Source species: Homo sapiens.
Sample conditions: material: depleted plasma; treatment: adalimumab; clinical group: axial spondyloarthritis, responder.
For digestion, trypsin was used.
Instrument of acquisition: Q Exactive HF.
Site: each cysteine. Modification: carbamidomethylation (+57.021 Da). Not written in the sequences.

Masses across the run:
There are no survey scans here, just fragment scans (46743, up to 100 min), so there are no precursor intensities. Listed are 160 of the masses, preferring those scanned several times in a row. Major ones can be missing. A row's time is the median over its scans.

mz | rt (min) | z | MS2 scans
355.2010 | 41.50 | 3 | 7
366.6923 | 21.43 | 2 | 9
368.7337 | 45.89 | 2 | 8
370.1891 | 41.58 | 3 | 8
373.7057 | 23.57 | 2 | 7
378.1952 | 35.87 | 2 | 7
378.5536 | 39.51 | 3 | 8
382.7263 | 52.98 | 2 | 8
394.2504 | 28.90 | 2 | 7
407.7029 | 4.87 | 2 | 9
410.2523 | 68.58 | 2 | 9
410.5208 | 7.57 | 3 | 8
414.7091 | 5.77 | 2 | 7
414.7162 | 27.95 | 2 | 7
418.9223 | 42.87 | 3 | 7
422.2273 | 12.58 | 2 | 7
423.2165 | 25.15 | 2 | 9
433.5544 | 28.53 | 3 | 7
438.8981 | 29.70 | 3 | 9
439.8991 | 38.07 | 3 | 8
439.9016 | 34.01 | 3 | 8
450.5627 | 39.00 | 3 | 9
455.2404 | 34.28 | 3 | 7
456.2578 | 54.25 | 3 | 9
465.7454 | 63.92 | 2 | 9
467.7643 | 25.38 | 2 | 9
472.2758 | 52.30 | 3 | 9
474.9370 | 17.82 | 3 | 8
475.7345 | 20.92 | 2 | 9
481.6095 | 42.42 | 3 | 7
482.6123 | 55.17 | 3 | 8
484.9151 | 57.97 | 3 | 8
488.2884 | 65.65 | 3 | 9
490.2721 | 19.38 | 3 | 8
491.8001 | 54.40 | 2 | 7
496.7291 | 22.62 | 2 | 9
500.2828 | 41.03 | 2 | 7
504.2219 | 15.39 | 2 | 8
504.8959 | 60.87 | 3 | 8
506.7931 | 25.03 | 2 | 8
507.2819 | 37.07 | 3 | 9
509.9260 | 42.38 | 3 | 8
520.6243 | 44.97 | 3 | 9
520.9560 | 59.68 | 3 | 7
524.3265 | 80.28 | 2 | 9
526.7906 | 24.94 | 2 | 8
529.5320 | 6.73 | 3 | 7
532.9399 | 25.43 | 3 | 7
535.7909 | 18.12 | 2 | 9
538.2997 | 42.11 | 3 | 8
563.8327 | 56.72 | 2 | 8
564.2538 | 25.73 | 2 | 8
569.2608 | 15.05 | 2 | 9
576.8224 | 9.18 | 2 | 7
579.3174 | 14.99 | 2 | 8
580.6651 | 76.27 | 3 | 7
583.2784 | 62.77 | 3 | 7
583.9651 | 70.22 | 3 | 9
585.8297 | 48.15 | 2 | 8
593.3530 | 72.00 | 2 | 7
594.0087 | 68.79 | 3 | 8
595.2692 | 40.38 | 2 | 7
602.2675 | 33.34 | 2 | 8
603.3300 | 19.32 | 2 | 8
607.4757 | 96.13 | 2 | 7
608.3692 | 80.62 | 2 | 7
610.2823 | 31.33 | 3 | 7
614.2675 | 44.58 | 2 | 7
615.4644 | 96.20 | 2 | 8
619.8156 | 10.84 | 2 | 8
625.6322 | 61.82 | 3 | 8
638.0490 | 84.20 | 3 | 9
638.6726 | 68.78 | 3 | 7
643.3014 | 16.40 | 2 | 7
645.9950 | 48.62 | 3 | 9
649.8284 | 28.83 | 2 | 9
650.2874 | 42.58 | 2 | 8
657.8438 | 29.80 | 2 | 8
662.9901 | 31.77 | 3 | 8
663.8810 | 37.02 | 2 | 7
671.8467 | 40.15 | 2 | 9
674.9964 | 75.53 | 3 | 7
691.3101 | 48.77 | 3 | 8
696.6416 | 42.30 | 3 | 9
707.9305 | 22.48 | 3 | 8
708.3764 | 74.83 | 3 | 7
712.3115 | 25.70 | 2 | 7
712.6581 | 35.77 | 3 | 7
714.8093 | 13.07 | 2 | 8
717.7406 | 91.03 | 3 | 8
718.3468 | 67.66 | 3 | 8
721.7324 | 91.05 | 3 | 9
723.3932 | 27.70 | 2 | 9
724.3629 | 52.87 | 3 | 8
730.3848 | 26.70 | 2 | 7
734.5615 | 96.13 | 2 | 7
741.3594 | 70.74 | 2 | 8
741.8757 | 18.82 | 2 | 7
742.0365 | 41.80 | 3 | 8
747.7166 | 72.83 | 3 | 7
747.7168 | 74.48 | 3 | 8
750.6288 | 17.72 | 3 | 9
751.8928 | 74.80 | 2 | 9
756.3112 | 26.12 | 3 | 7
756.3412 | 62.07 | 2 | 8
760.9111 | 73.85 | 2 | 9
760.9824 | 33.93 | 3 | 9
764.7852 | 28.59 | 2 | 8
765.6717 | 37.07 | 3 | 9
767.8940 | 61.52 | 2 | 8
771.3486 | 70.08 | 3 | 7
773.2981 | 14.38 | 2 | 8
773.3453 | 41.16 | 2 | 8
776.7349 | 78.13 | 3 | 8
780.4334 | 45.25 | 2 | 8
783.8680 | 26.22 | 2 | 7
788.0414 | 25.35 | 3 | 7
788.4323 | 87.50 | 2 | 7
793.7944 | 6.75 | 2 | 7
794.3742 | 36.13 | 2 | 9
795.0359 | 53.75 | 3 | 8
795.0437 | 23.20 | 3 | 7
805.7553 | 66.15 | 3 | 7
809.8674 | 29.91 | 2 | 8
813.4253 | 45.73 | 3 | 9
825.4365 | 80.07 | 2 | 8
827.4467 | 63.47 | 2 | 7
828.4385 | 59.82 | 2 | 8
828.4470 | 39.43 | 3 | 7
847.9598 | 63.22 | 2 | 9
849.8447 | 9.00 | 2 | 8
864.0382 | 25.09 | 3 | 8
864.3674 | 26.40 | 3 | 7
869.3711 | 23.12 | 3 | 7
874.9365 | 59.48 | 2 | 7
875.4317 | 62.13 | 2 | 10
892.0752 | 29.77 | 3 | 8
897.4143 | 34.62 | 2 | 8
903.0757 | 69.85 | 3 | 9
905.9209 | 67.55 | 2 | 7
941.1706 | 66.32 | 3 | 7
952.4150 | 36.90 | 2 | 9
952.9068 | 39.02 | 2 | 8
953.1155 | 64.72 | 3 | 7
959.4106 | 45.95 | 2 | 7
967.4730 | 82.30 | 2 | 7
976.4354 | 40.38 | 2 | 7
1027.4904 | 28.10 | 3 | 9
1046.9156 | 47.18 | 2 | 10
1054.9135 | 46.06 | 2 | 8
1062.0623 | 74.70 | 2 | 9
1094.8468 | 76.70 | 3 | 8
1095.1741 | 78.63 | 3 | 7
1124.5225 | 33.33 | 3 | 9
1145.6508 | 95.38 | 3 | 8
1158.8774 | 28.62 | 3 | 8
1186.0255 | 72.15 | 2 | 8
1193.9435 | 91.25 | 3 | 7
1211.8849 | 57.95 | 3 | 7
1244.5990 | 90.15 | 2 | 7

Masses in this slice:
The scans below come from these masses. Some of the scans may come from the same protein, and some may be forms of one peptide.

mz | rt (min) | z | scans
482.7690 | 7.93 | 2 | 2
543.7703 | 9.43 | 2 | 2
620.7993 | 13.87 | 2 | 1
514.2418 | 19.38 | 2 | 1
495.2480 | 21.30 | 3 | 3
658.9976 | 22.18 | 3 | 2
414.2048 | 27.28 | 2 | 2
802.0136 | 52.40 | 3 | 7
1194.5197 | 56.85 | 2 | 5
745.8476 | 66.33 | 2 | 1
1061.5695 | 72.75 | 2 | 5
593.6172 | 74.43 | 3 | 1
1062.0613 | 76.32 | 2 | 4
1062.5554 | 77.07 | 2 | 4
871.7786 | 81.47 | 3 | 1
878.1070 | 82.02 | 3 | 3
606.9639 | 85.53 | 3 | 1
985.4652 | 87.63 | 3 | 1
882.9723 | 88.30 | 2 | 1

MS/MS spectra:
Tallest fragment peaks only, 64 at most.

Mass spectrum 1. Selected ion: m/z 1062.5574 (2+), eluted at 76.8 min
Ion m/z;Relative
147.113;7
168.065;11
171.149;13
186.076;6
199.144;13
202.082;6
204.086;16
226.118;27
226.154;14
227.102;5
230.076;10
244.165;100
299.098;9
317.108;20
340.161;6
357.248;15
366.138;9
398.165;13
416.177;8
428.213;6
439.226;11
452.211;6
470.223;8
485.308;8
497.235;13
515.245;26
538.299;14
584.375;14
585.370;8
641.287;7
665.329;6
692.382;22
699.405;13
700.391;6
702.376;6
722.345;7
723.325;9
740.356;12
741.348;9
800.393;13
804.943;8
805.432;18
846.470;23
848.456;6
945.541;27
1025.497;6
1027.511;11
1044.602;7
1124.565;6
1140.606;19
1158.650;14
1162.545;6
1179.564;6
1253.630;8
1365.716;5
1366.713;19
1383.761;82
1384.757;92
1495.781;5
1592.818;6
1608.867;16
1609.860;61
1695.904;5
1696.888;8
Sequence: VVN[+0.9840]NSPQPQ[+0.9840]NVVFDVQIPK [outside chance]; or VVN[+0.9840]NSPQPQNVVFDVQIPK isolated at M+1 [outside chance]; or VVN[+0.9840]NSPQ[+0.9840]PQNVVFDVQIPK [outside chance]; or VVNN[+0.9840]SPQPQ[+0.9840]NVVFDVQIPK [outside chance]
Source protein: Inter-alpha-trypsin inhibitor heavy chain H2 (ITIH2, P19823)
Peak labels, assuming the first: 147.113 (y1+); 171.149 (a2+); 199.144 (b2+); 202.082 (int NS); 226.118 (int PQ); 226.154 (y2-H2O+); 227.102 (int PQ[+0.9840]); 230.076 (int N[+0.9840]N); 244.165 (y2+); 299.098 (int N[+0.9840]NS-H2O); 317.108 (int N[+0.9840]NS); 357.248 (y3+); 416.177 (int VN[+0.9840]NS); 428.213 (b4+); 452.211 (int PQPQ[+0.9840]); 485.308 (y4+); 497.235 (b5-H2O+); 515.245 (b5+); 584.375 (y5+); 665.329 (int PQPQ[+0.9840]NV); 699.405 (y6+); 722.345 (b7-H2O+); 723.325 (b7-NH3+); 740.356 (b7+); 805.432 (y14++); 846.470 (y7+); 945.541 (y8+); 1044.602 (y9+); 1158.650 (y10+); 1162.545 (b11-NH3+); 1179.564 (b11+); 1384.757 (y12+); 1495.781 (y13-NH3+); 1592.818 (y14-NH3+); 1609.860 (y14+); 1696.888 (y15+)

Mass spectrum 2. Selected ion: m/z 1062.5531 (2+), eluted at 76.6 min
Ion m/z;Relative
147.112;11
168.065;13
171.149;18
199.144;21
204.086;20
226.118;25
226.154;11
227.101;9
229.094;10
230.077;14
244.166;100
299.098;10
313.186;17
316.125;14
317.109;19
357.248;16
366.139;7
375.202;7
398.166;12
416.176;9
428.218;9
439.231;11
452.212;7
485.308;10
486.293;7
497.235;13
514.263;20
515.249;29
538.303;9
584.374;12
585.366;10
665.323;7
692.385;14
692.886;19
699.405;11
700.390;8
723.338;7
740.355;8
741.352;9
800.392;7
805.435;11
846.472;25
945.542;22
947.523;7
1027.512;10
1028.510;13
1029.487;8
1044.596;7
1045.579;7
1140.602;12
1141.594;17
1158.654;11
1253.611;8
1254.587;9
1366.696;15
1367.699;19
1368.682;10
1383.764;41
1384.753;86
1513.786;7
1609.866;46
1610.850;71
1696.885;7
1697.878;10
Sequence: VVNN[+0.9840]SPQ[+0.9840]PQNVVFDVQIPK [favoured]; or VVNN[+0.9840]SPQPQ[+0.9840]NVVFDVQIPK [outside chance]; or VVN[+0.9840]NSPQ[+0.9840]PQNVVFDVQIPK [outside chance]
Source protein: Inter-alpha-trypsin inhibitor heavy chain H2 (ITIH2, P19823)
Peak labels, assuming the first: 147.112 (y1+); 171.149 (a2+); 199.144 (b2+); 226.118 (int PQ); 226.154 (y2-H2O+); 227.101 (int PQ[+0.9840]); 230.077 (int NN[+0.9840]); 244.166 (y2+); 299.098 (int NN[+0.9840]S-H2O); 313.186 (b3+); 317.109 (int NN[+0.9840]S); 357.248 (y3+); 416.176 (int VNN[+0.9840]S); 428.218 (b4+); 439.231 (int PQNV); 452.212 (int PQ[+0.9840]PQ); 485.308 (y4+); 497.235 (b5-H2O+); 515.249 (b5+); 584.374 (y5+); 665.323 (int PQ[+0.9840]PQNV); 692.385 (y12++); 692.886 (y12++ M+1); 699.405 (y6+); 723.338 (b7-H2O+); 741.352 (b7+); 805.435 (y14++); 846.472 (y7+); 945.542 (y8+); 1044.596 (y9+); 1158.654 (y10+); 1383.764 (y12+); 1609.866 (y14+); 1696.885 (y15+); 1697.878 (y15+ M+1)

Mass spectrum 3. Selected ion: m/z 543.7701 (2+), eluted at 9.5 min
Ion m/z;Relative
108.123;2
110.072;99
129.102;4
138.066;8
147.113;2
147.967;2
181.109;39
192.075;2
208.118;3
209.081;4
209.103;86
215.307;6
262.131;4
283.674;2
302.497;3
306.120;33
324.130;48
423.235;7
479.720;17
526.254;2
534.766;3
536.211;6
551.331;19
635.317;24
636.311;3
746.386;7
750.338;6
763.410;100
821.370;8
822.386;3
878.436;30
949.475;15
Sequence: HADPDFTRK [secure]
Source protein: Inter-alpha-trypsin inhibitor heavy chain H2 (ITIH2, P19823)
Peak labels: 110.072 (imm. H); 129.102 (y1-H2O+); 147.113 (y1+); 181.109 (a2+); 209.103 (b2+); 306.120 (b3-H2O+); 324.130 (b3+); 534.766 (precursor-H2O++); 536.211 (b5+); 551.331 (y4+); 746.386 (y6-NH3+); 763.410 (y6+); 878.436 (y7+); 949.475 (y8+)

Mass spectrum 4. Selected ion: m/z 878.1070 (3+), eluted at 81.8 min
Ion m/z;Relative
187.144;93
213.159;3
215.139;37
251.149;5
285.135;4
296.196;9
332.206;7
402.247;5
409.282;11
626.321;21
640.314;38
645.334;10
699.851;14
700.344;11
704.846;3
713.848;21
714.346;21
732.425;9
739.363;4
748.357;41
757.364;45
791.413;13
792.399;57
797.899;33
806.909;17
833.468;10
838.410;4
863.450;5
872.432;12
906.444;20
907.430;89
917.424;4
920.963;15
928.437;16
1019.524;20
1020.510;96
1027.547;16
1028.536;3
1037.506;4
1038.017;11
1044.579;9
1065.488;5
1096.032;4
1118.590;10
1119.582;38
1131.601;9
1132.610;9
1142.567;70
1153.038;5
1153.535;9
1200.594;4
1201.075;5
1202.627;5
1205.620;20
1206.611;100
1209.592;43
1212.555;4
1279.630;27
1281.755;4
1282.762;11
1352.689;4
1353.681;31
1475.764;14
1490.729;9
Sequence: TILDDLRAEDHFSVIDFNQ[+0.9840]NIR [favoured]; or TILDDLRAEDHFSVIDFN[+0.9840]QNIR [outside chance]
Source protein: Inter-alpha-trypsin inhibitor heavy chain H2 (ITIH2, P19823)
Peak labels, assuming the first: 187.144 (a2+); 213.159 (int VI); 215.139 (b2+); 285.135 (int HF); 402.247 (y3+); 640.314 (b11++); 645.334 (y5+); 704.846 (b12-H2O++); 713.848 (b12++); 714.346 (b12++ M+1); 748.357 (b13-H2O++); 757.364 (b13++); 792.399 (y6+); 797.899 (b14-H2O++); 806.909 (b14++); 863.450 (b15++); 872.432 (precursor-NH3+++); 907.430 (y7+); 920.963 (b16++); 1020.510 (y8+); 1027.547 (b9+); 1038.017 (y17++); 1119.582 (y9+); 1142.567 (b10+); 1153.038 (y19++); 1153.535 (y19++ M+1); 1200.594 (y20-H2O++); 1201.075 (y20-NH3++); 1206.611 (y10+); 1209.592 (y20++); 1279.630 (b11+); 1353.681 (y11+); 1490.729 (y12+)

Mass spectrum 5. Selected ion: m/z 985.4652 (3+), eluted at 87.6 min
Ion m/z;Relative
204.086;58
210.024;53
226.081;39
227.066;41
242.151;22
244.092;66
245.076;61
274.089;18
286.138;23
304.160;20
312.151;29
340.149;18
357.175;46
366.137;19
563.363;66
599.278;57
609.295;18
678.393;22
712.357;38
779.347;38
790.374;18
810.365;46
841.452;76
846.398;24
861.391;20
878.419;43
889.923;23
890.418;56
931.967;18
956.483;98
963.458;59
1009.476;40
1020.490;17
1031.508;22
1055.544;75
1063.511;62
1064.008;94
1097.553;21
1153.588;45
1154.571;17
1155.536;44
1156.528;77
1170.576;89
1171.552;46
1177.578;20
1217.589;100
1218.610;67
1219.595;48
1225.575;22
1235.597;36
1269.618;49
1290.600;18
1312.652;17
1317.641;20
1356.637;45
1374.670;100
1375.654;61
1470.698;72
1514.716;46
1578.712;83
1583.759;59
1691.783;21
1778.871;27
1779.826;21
Sequence: ENIQDN[+0.9840]ISLFSLGM[+15.9949]GFDVDYDFLKR isolated at M+1 [uncertain]; or ENIQ[+0.9840]DN[+0.9840]ISLFSLGM[+15.9949]GFDVDYDFLKR [outside chance]
Source protein: Inter-alpha-trypsin inhibitor heavy chain H2 (ITIH2, P19823), if the peptide is right
Peak labels, assuming the first: 226.081 (b2-H2O+); 227.066 (b2-NH3+); 242.151 (int IQ); 244.092 (b2+); 340.149 (b3-NH3+); 357.175 (b3+); 563.363 (y4+); 678.393 (y5+); 810.365 (b7-H2O+); 841.452 (y6+); 846.398 (y14++); 889.923 (y15++); 890.418 (y15++ M+1); 956.483 (y7+); 963.458 (y16++); 1031.508 (y18-CH4SO++); 1055.544 (y8+); 1063.511 (y18++); 1064.008 (y18++ M+1); 1170.576 (y9+); 1177.578 (y20++); 1290.600 (y22-NH3++); 1317.641 (y10+); 1356.637 (y11-H2O+); 1374.670 (y11+); 1375.654 (b12+); 1514.716 (y13-CH4SO+); 1578.712 (y13+); 1691.783 (y14+); 1778.871 (y15+)

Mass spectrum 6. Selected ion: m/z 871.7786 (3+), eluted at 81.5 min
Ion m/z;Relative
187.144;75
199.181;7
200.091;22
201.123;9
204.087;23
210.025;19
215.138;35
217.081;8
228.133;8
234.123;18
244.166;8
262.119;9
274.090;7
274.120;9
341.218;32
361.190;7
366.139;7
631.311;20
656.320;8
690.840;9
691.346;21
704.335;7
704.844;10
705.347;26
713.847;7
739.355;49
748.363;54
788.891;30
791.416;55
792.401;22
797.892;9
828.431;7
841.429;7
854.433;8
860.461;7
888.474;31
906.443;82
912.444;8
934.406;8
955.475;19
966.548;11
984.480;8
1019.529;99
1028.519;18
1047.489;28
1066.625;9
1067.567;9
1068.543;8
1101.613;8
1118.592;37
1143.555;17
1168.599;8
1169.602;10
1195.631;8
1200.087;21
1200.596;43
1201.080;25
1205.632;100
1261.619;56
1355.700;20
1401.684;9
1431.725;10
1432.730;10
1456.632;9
Sequence: TILDDLRAED[-18.0106]HFSVIDFNQNIR [outside chance]; or TILDDLRAE[-18.0106]DHFSVIDFNQNIR [outside chance]
Source protein: Inter-alpha-trypsin inhibitor heavy chain H2 (ITIH2, P19823), if the peptide is right
Peak labels, assuming the first: 187.144 (a2+); 215.138 (b2+); 228.133 (int NI); 234.123 (int FN-CO); 262.119 (int FN); 631.311 (b11++); 704.844 (b12++); 739.355 (b13-H2O++); 748.363 (b13++); 788.891 (b14-H2O++); 791.416 (y6+); 797.892 (b14++); 854.433 (b15++); 906.443 (y7+); 1019.529 (y8+); 1028.519 (y17++); 1118.592 (y9+); 1143.555 (y19++); 1200.087 (y20++); 1200.596 (y20++ M+1); 1205.632 (y10+); 1261.619 (b11+)

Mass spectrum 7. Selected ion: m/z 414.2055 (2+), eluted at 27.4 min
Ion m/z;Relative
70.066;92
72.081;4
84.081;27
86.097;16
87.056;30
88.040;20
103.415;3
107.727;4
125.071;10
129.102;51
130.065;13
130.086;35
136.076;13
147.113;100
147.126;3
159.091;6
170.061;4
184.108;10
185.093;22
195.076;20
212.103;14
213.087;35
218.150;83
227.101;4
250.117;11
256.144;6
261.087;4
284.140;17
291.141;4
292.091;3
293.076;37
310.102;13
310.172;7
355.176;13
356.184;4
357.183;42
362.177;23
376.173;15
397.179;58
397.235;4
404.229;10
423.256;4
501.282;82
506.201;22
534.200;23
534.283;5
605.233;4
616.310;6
Sequence: NPDPWAK [secure]
Source protein: Serotransferrin (TF, P02787)
Peak labels: 70.066 (imm. P); 84.081 (imm. K-NH3); 87.056 (a1+); 88.040 (imm. D); 129.102 (y1-H2O+); 130.086 (y1-NH3+); 147.113 (y1+); 159.091 (imm. W); 184.108 (a2+); 185.093 (int PD-CO); 195.076 (b2-NH3+); 212.103 (b2+); 213.087 (int PD); 218.150 (y2+); 256.144 (int PW-CO); 284.140 (int PW); 310.102 (b3-NH3+); 355.176 (int PWA); 357.183 (y6++); 404.229 (y3+); 501.282 (y4+); 616.310 (y5+)

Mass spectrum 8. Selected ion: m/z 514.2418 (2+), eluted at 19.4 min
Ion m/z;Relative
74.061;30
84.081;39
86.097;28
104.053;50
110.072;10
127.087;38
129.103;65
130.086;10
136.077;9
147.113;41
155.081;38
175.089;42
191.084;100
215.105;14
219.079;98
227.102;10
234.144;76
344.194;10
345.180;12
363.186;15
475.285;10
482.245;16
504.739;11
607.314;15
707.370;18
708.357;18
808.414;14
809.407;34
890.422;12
Sequence: M[+15.9949]ATTMIQ[+0.9840]SK [secure]
Source protein: Inter-alpha-trypsin inhibitor heavy chain H2 (ITIH2, P19823)
Peak labels: 74.061 (imm. T); 84.081 (imm. K-NH3); 86.097 (imm. L/I); 104.053 (imm. M); 129.103 (y1-H2O+); 130.086 (y1-NH3+); 147.113 (y1+); 155.081 (b2-CH4SO+); 191.084 (a2+); 219.079 (b2+); 234.144 (y2+); 345.180 (y3-H2O+); 363.186 (y3+); 482.245 (precursor-CH4SO++); 607.314 (y5+); 708.357 (y6+); 809.407 (y7+)

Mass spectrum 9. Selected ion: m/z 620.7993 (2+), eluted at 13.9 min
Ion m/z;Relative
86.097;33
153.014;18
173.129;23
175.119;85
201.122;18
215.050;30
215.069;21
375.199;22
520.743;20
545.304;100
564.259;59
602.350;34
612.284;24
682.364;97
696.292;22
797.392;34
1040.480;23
Sequence: LSNEN[+0.9840]HGIAQ[+0.9840]R [secure]
Source protein: Inter-alpha-trypsin inhibitor heavy chain H2 (ITIH2, P19823)
Peak labels: 86.097 (imm. L/I); 173.129 (a2+); 175.119 (y1+); 201.122 (b2+); 375.199 (y3+); 520.743 (y9++); 545.304 (y5+); 564.259 (y10++); 612.284 (precursor-NH3++); 682.364 (y6+); 696.292 (b6+); 797.392 (y7+); 1040.480 (y9+)

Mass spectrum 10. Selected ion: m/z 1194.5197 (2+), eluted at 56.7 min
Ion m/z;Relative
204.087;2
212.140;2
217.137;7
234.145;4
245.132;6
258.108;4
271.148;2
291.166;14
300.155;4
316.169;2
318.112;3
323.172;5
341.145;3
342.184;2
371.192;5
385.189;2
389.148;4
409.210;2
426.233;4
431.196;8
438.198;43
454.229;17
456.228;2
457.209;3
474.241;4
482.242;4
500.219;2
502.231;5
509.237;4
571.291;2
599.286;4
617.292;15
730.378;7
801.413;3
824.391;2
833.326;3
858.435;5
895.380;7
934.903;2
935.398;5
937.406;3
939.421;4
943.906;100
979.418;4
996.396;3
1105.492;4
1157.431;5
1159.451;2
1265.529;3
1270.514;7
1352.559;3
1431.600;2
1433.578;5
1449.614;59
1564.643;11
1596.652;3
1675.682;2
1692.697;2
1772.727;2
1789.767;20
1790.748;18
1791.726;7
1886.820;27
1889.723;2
Sequence: MLADAPPQDPSCCSGALYYGSK [secure]
Source protein: Inter-alpha-trypsin inhibitor heavy chain H2 (ITIH2, P19823)
Peak labels: 217.137 (a2+); 234.145 (y2+); 245.132 (b2+); 258.108 (int ADA); 291.166 (y3+); 300.155 (int LAD); 316.169 (b3+); 323.172 (int PPQ); 341.145 (int PQD); 371.192 (int LADA); 431.196 (b4+); 438.198 (int PPQD); 454.229 (y4+); 474.241 (a5+); 502.231 (b5+); 571.291 (a6+); 599.286 (b6+); 617.292 (y5+); 730.378 (y6+); 801.413 (y7+); 824.391 (b8+); 858.435 (y8+); 895.380 (y16++); 934.903 (y17-H2O++); 935.398 (y17-NH3++); 939.421 (b9+); 943.906 (y17++); 979.418 (y18++); 1105.492 (y10+); 1265.529 (y11+); 1352.559 (y12+); 1431.600 (y13-H2O+); 1449.614 (y13+); 1564.643 (y14+); 1675.682 (y15-NH3+); 1692.697 (y15+); 1772.727 (y16-NH3+); 1789.767 (y16+); 1886.820 (y17+)

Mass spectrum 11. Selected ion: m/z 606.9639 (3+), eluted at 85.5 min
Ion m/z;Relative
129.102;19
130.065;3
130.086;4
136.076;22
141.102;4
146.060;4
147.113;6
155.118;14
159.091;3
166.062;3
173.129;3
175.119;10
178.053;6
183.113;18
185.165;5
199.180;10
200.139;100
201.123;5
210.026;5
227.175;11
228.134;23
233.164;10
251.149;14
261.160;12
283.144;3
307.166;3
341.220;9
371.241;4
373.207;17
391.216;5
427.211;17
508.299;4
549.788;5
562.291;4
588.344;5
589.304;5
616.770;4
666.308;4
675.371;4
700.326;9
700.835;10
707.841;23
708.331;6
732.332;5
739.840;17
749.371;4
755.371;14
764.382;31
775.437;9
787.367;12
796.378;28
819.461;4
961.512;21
Sequence: NILFVIDVSGSM[+15.9949]WGVK with a calcium ion in place of two protons (+37.947 Da); the site is not settled [outside chance]; or NILFVIDVSGSMW[+15.9949]GVK and a calcium ion in place of two protons (+37.947 Da), position not fixed by the fragments [outside chance]
Source protein: Inter-alpha-trypsin inhibitor heavy chain H2 (ITIH2, P19823), if the peptide is right
Peak labels, assuming the first: 129.102 (y1-H2O+); 130.086 (y1-NH3+); 147.113 (y1+); 159.091 (imm. W); 200.139 (a2+); 228.134 (b2+); 341.220 (b3+); 616.770 (y11++); 666.308 (y12++); 707.841 (y13-CH4SO++); 739.840 (y13++); 764.382 (y14-CH4SO++); 787.367 (y14-H2O++); 796.378 (y14++)

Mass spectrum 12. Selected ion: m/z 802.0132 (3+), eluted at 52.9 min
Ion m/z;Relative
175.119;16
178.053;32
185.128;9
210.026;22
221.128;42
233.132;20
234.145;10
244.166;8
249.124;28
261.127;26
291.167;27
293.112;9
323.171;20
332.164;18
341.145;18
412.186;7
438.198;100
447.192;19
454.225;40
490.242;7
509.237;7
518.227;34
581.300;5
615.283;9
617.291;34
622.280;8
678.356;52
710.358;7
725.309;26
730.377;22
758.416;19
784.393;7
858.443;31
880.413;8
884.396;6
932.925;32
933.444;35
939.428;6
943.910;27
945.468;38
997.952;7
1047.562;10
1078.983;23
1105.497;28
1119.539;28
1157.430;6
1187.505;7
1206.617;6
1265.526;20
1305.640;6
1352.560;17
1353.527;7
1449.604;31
Compared with scan 10, the neutral mass is about 15.99 Da heavier. Shared peaks include scan 10's y5+, y6+, y8+, y10+, y11+, y12+, y13+ and y17++. Shifted by that mass: that scan's b2+ to 261.127, b3+ to 332.164, b4+ to 447.192, b5+ to 518.227, b6+ to 615.283.
Sequence: M[+15.9949]LADAPPQDPSCCSGALYYGSK [secure]
Source protein: Inter-alpha-trypsin inhibitor heavy chain H2 (ITIH2, P19823)
Peak labels: 185.128 (int LA); 233.132 (a2+); 234.145 (y2+); 261.127 (b2+); 291.167 (y3+); 323.171 (int PPQ); 332.164 (b3+); 341.145 (int PQD); 438.198 (int PPQD); 447.192 (b4+); 454.225 (y4+); 518.227 (b5+); 615.283 (b6+); 617.291 (y5+); 622.280 (int PPQDPS); 725.309 (y13++); 730.377 (y6+); 784.393 (y7-NH3+); 858.443 (y8+); 943.910 (y17++); 945.468 (y9+); 1105.497 (y10+); 1265.526 (y11+); 1352.560 (y12+); 1449.604 (y13+)

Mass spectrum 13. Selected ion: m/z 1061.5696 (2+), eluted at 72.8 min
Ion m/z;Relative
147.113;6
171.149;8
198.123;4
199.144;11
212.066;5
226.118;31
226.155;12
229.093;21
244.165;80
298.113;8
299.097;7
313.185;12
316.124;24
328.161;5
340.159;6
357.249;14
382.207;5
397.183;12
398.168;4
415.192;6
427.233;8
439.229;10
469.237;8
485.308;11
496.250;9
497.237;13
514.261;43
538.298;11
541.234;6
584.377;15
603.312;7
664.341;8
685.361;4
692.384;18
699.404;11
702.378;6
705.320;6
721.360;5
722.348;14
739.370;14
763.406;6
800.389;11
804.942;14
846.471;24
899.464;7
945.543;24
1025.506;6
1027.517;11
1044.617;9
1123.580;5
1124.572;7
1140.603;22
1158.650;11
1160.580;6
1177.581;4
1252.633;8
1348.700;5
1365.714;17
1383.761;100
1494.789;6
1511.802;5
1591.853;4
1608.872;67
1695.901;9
Sequence: VVNNSPQPQNVVFDVQIPK [secure]
Source protein: Inter-alpha-trypsin inhibitor heavy chain H2 (ITIH2, P19823)
Peak labels: 147.113 (y1+); 171.149 (a2+); 198.123 (int PQ-CO); 199.144 (b2+); 226.118 (int PQ); 226.155 (y2-H2O+); 229.093 (int NN); 244.165 (y2+); 298.113 (int NNS-H2O); 313.185 (b3+); 316.124 (int NNS); 328.161 (int VNN); 340.159 (int PQN); 357.249 (y3+); 415.192 (int VNNS); 427.233 (b4+); 439.229 (int PQNV); 485.308 (y4+); 496.250 (b5-H2O+); 497.237 (b5-NH3+); 514.261 (b5+); 538.298 (int PQNVV); 584.377 (y5+); 664.341 (int PQPQNV); 685.361 (int PQNVVF); 692.384 (y12++); 699.404 (y6+); 721.360 (b7-H2O+); 722.348 (b7-NH3+); 739.370 (b7+); 804.942 (y14++); 846.471 (y7+); 945.543 (y8+); 1044.617 (y9+); 1158.650 (y10+); 1160.580 (b11-NH3+); 1177.581 (b11+); 1383.761 (y12+); 1494.789 (y13-NH3+); 1591.853 (y14-NH3+); 1608.872 (y14+); 1695.901 (y15+)

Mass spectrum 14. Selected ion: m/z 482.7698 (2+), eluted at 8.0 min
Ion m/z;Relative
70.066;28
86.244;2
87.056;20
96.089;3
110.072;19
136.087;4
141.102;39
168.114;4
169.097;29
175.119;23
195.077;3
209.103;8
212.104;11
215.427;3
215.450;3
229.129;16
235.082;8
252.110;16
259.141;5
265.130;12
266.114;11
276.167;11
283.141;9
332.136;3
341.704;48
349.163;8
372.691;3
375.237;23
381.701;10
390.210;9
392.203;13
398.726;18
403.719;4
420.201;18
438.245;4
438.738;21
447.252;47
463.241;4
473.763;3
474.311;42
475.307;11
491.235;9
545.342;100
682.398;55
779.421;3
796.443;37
Sequence: APNHAVVTR [secure]
Source protein: Serotransferrin (TF, P02787)
Peak labels: 70.066 (imm. P); 87.056 (imm. N); 110.072 (imm. H); 141.102 (a2+); 169.097 (b2+); 175.119 (y1+); 209.103 (int HA); 212.104 (int PN); 252.110 (int NH); 259.141 (y2-NH3+); 265.130 (b3-H2O+); 266.114 (b3-NH3+); 276.167 (y2+); 283.141 (b3+); 341.704 (y6++); 349.163 (int PNH); 375.237 (y3+); 390.210 (y7-NH3++); 392.203 (a4+); 398.726 (y7++); 420.201 (b4+); 438.245 (y8-H2O++); 438.738 (y8-NH3++); 447.252 (y8++); 463.241 (a5+); 473.763 (precursor-H2O++); 491.235 (b5+); 545.342 (y5+); 682.398 (y6+); 779.421 (y7-NH3+); 796.443 (y7+)

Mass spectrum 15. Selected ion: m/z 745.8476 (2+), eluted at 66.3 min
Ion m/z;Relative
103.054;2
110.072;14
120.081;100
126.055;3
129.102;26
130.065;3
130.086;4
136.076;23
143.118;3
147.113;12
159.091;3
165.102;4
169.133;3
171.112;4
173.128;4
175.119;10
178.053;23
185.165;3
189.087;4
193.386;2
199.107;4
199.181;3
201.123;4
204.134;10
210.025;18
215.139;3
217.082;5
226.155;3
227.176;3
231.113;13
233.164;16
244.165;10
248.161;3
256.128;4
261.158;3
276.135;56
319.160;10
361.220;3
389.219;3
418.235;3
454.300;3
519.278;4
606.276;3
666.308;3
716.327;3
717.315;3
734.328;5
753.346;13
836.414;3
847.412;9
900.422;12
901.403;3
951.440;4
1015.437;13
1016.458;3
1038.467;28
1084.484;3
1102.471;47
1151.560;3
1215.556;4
Sequence: GAFISN[+0.9840]FSM[+15.9949]TVDGK [secure]
Source protein: Inter-alpha-trypsin inhibitor heavy chain H2 (ITIH2, P19823)
Peak labels: 120.081 (imm. F); 129.102 (y1-H2O+); 130.086 (y1-NH3+); 147.113 (y1+); 173.128 (int IS-CO); 201.123 (int IS); 204.134 (y2+); 233.164 (int FI-CO); 261.158 (int FI); 276.135 (b3+); 319.160 (y3+); 361.220 (a4+); 389.219 (b4+); 418.235 (y4+); 519.278 (y5+); 666.308 (y6+); 753.346 (y7+); 836.414 (y8-CH4SO+); 900.422 (y8+); 951.440 (y9-CH4SO+); 1015.437 (y9+); 1038.467 (y10-CH4SO+); 1102.471 (y10+); 1151.560 (y11-CH4SO+); 1215.556 (y11+)

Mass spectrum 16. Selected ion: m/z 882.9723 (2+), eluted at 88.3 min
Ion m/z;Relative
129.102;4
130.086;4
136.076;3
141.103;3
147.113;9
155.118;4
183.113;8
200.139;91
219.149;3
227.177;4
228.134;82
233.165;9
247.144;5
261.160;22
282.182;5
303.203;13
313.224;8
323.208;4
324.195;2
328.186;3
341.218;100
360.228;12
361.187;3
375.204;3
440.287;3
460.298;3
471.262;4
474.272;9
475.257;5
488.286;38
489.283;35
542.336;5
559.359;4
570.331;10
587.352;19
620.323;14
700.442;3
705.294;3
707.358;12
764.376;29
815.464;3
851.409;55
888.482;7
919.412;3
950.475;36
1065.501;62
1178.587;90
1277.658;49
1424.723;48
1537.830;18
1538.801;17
Sequence: NILFVIDVSGSMWGVK [secure]
Source protein: Inter-alpha-trypsin inhibitor heavy chain H2 (ITIH2, P19823)
Peak labels: 129.102 (y1-H2O+); 130.086 (y1-NH3+); 147.113 (y1+); 200.139 (a2+); 219.149 (int FV-CO); 227.177 (int IL); 228.134 (b2+); 233.165 (int LF-CO); 247.144 (int FV); 261.160 (int LF); 303.203 (y3+); 313.224 (a3+); 323.208 (b3-H2O+); 324.195 (b3-NH3+); 328.186 (int VID); 341.218 (b3+); 360.228 (int LFV); 471.262 (b4-NH3+); 475.257 (int FVID); 488.286 (b4+); 489.283 (y4+); 559.359 (a5+); 570.331 (b5-NH3+); 587.352 (b5+); 620.323 (y5+); 700.442 (b6+); 707.358 (y6+); 764.376 (y7+); 815.464 (b7+); 851.409 (y8+); 950.475 (y9+); 1065.501 (y10+); 1178.587 (y11+); 1277.658 (y12+); 1424.723 (y13+)

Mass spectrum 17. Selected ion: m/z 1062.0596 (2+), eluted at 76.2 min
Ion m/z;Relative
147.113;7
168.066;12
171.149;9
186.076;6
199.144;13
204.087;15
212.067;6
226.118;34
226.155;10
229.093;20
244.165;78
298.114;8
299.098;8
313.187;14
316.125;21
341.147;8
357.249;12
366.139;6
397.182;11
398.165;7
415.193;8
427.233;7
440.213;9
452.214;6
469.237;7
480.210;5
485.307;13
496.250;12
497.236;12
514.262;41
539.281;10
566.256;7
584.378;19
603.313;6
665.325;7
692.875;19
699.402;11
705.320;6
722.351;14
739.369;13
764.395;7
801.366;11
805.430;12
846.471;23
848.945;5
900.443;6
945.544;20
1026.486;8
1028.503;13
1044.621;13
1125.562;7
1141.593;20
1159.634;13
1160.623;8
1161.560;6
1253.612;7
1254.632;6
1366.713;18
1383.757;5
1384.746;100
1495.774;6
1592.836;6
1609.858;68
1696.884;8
Compared with scan 13, this peptide measures about 0.98 Da heavier. Recurring here: scan 13's y1+, y2+, y3+, y4+, y5+, y6+, y7+ and y8+. Shifted by that mass, divided by the ion's charge: scan 13's y10+ to 1159.634, y12+ to 1384.746, y12++ to 692.875, y14+ to 1609.858, y14++ to 805.430.
Sequence: VVNNSPQPQN[+0.9840]VVFDVQIPK [probable]
Source protein: Inter-alpha-trypsin inhibitor heavy chain H2 (ITIH2, P19823)
Peak labels: 147.113 (y1+); 171.149 (a2+); 199.144 (b2+); 226.118 (int PQ); 226.155 (y2-H2O+); 229.093 (int NN); 244.165 (y2+); 298.114 (int NNS-H2O); 313.187 (b3+); 316.125 (int NNS); 341.147 (int PQN[+0.9840]); 357.249 (y3+); 415.193 (int VNNS); 427.233 (b4+); 440.213 (int PQN[+0.9840]V); 485.307 (y4+); 496.250 (b5-H2O+); 497.236 (b5-NH3+); 514.262 (b5+); 539.281 (int PQN[+0.9840]VV); 566.256 (int PQPQN[+0.9840]); 584.378 (y5+); 665.325 (int PQPQN[+0.9840]V); 692.875 (y12++); 699.402 (y6+); 722.351 (b7-NH3+); 739.369 (b7+); 805.430 (y14++); 846.471 (y7+); 848.945 (y15++); 945.544 (y8+); 1159.634 (y10+); 1161.560 (b11-NH3+); 1384.746 (y12+); 1495.774 (y13-NH3+); 1592.836 (y14-NH3+); 1609.858 (y14+); 1696.884 (y15+)

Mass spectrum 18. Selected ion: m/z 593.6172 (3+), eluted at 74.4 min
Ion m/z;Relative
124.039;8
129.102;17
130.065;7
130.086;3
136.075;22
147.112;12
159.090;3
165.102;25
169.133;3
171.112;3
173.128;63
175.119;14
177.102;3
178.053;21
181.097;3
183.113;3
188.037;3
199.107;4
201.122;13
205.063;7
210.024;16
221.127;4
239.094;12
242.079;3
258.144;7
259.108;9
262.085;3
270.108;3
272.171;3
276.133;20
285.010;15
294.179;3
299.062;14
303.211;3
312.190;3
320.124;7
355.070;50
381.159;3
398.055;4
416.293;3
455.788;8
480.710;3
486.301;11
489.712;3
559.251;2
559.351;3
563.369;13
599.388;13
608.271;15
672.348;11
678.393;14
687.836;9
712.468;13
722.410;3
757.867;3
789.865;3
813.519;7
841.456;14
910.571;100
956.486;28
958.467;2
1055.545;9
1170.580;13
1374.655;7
Sequence: SLGM[+15.9949]GFDVDYDFLKR [secure]
Source protein: Inter-alpha-trypsin inhibitor heavy chain H2 (ITIH2, P19823)
Peak labels: 136.075 (imm. Y); 173.128 (a2+); 175.119 (y1+); 183.113 (b2-H2O+); 201.122 (b2+); 258.144 (b3+); 262.085 (int GM[+15.9949]G); 303.211 (y2+); 320.124 (int GFD); 416.293 (y3+); 563.369 (y4+); 678.393 (y5+); 687.836 (y11++); 757.867 (y13-CH4SO++); 789.865 (y13++); 841.456 (y6+); 956.486 (y7+); 1055.545 (y8+); 1170.580 (y9+); 1374.655 (y11+)

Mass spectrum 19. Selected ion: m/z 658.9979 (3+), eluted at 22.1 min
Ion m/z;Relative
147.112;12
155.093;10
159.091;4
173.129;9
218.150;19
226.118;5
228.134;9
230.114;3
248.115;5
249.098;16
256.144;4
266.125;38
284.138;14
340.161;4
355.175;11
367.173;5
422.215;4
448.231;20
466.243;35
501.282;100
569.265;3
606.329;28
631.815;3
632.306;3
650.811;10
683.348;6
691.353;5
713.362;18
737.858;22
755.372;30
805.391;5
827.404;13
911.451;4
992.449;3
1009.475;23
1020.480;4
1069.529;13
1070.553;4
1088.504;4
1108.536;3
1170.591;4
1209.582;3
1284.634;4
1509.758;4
Against scan 7, this peptide measures about 1147.58 Da heavier. The peaks in common include that scan's y1+, y2+ and y4+.
Sequence: HQTVPQNTGGKNPDPWAK [secure]
Source protein: Serotransferrin (TF, P02787)
Peak labels: 147.112 (y1+); 159.091 (imm. W); 218.150 (y2+); 226.118 (int PQ); 230.114 (int QT); 248.115 (b2-H2O+); 249.098 (b2-NH3+); 256.144 (int PW-CO); 266.125 (b2+); 284.138 (int PW); 340.161 (int PQN); 355.175 (int PWA); 367.173 (b3+); 448.231 (b4-H2O+); 466.243 (b4+); 501.282 (y4+); 631.815 (b12++); 691.353 (b6+); 713.362 (y6+); 737.858 (b14++); 755.372 (y14++); 805.391 (b7+); 827.404 (y7+); 1020.480 (b10+); 1170.591 (y11+); 1284.634 (y12+); 1509.758 (y14+)

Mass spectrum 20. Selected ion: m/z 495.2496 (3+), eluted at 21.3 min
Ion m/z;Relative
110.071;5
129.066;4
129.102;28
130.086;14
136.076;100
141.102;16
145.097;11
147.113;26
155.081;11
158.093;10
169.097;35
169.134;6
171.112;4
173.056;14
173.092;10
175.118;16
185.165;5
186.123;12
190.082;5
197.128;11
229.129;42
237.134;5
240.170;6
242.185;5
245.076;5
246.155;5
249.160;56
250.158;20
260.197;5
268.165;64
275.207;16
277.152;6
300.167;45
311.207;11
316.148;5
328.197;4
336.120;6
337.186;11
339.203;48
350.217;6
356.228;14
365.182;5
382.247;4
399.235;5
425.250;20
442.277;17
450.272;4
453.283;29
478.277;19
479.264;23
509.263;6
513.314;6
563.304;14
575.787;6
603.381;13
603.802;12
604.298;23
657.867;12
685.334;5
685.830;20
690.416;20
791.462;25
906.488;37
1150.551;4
Sequence: IYGN[+0.9840]QDTSSQLKK isolated at M+1 [uncertain]; or IYGN[+0.9840]Q[+0.9840]DTSSQLKK [outside chance]; or IYGNQ[+0.9840]DTSSQLKK isolated at M+1 [outside chance]
Source protein: Inter-alpha-trypsin inhibitor heavy chain H2 (ITIH2, P19823)
Peak labels, assuming the first: 129.102 (y1-H2O+); 130.086 (y1-NH3+); 136.076 (imm. Y); 147.113 (y1+); 249.160 (a2+); 275.207 (y2+); 277.152 (b2+); 336.120 (int YGN[+0.9840]); 509.263 (y9-NH3++); 603.381 (y5+); 603.802 (y11++); 604.298 (y11++ M+1); 685.334 (y12++); 685.830 (y12++ M+1); 690.416 (y6+); 791.462 (y7+); 906.488 (y8+)

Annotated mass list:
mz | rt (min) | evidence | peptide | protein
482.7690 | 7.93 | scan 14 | APNHAVVTR | TF
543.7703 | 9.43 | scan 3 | HADPDFTRK | ITIH2
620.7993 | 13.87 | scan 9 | LSNEN[+0.9840]HGIAQ[+0.9840]R | ITIH2
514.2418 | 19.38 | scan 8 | M[+15.9949]ATTMIQ[+0.9840]SK | ITIH2
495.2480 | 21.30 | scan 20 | IYGN[+0.9840]QDTSSQLKK isolated at M+1 (uncertain) | ITIH2
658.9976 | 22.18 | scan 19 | HQTVPQNTGGKNPDPWAK | TF
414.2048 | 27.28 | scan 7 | NPDPWAK | TF
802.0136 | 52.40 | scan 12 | M[+15.9949]LADAPPQDPSCCSGALYYGSK | ITIH2
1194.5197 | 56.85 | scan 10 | MLADAPPQDPSCCSGALYYGSK | ITIH2
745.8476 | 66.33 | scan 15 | GAFISN[+0.9840]FSM[+15.9949]TVDGK | ITIH2
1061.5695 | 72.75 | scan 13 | VVNNSPQPQNVVFDVQIPK | ITIH2
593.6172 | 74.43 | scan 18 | SLGM[+15.9949]GFDVDYDFLKR | ITIH2
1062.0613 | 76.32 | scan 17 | VVNNSPQPQN[+0.9840]VVFDVQIPK | ITIH2
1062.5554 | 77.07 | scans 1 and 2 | VVNN[+0.9840]SPQ[+0.9840]PQNVVFDVQIPK (site uncertain) | ITIH2
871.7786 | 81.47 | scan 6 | TILDDLRAED[-18.0106]HFSVIDFNQNIR (only a guess) | ITIH2, if the peptide is right
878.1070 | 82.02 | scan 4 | TILDDLRAEDHFSVIDFNQ[+0.9840]NIR (site uncertain) | ITIH2
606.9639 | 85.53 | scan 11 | NILFVIDVSGSM[+15.9949]WGVK plus a calcium ion in place of two protons (+37.947 Da), site not determined (only a guess) | ITIH2, if the peptide is right
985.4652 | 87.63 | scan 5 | ENIQDN[+0.9840]ISLFSLGM[+15.9949]GFDVDYDFLKR isolated at M+1 (uncertain) | ITIH2, if the peptide is right
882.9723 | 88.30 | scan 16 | NILFVIDVSGSMWGVK | ITIH2

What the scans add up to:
- Scans 1, 2, 3, 4, 8, 9, 10, 12, 13, 15, 16, 17, 18 and 20: 10 peptides of Inter-alpha-trypsin inhibitor heavy chain H2 (ITIH2, P19823). These scans cover residues 85-126, 310-325, 335-356, 450-488, 574-582 and 639-660 of its 946 residues. Scans 5, 6 and 11 may belong here too.
- Scans 7, 14 and 19: 3 peptides of Serotransferrin (TF, P02787). These scans cover residues 554-571 and 601-609 of its 698 residues.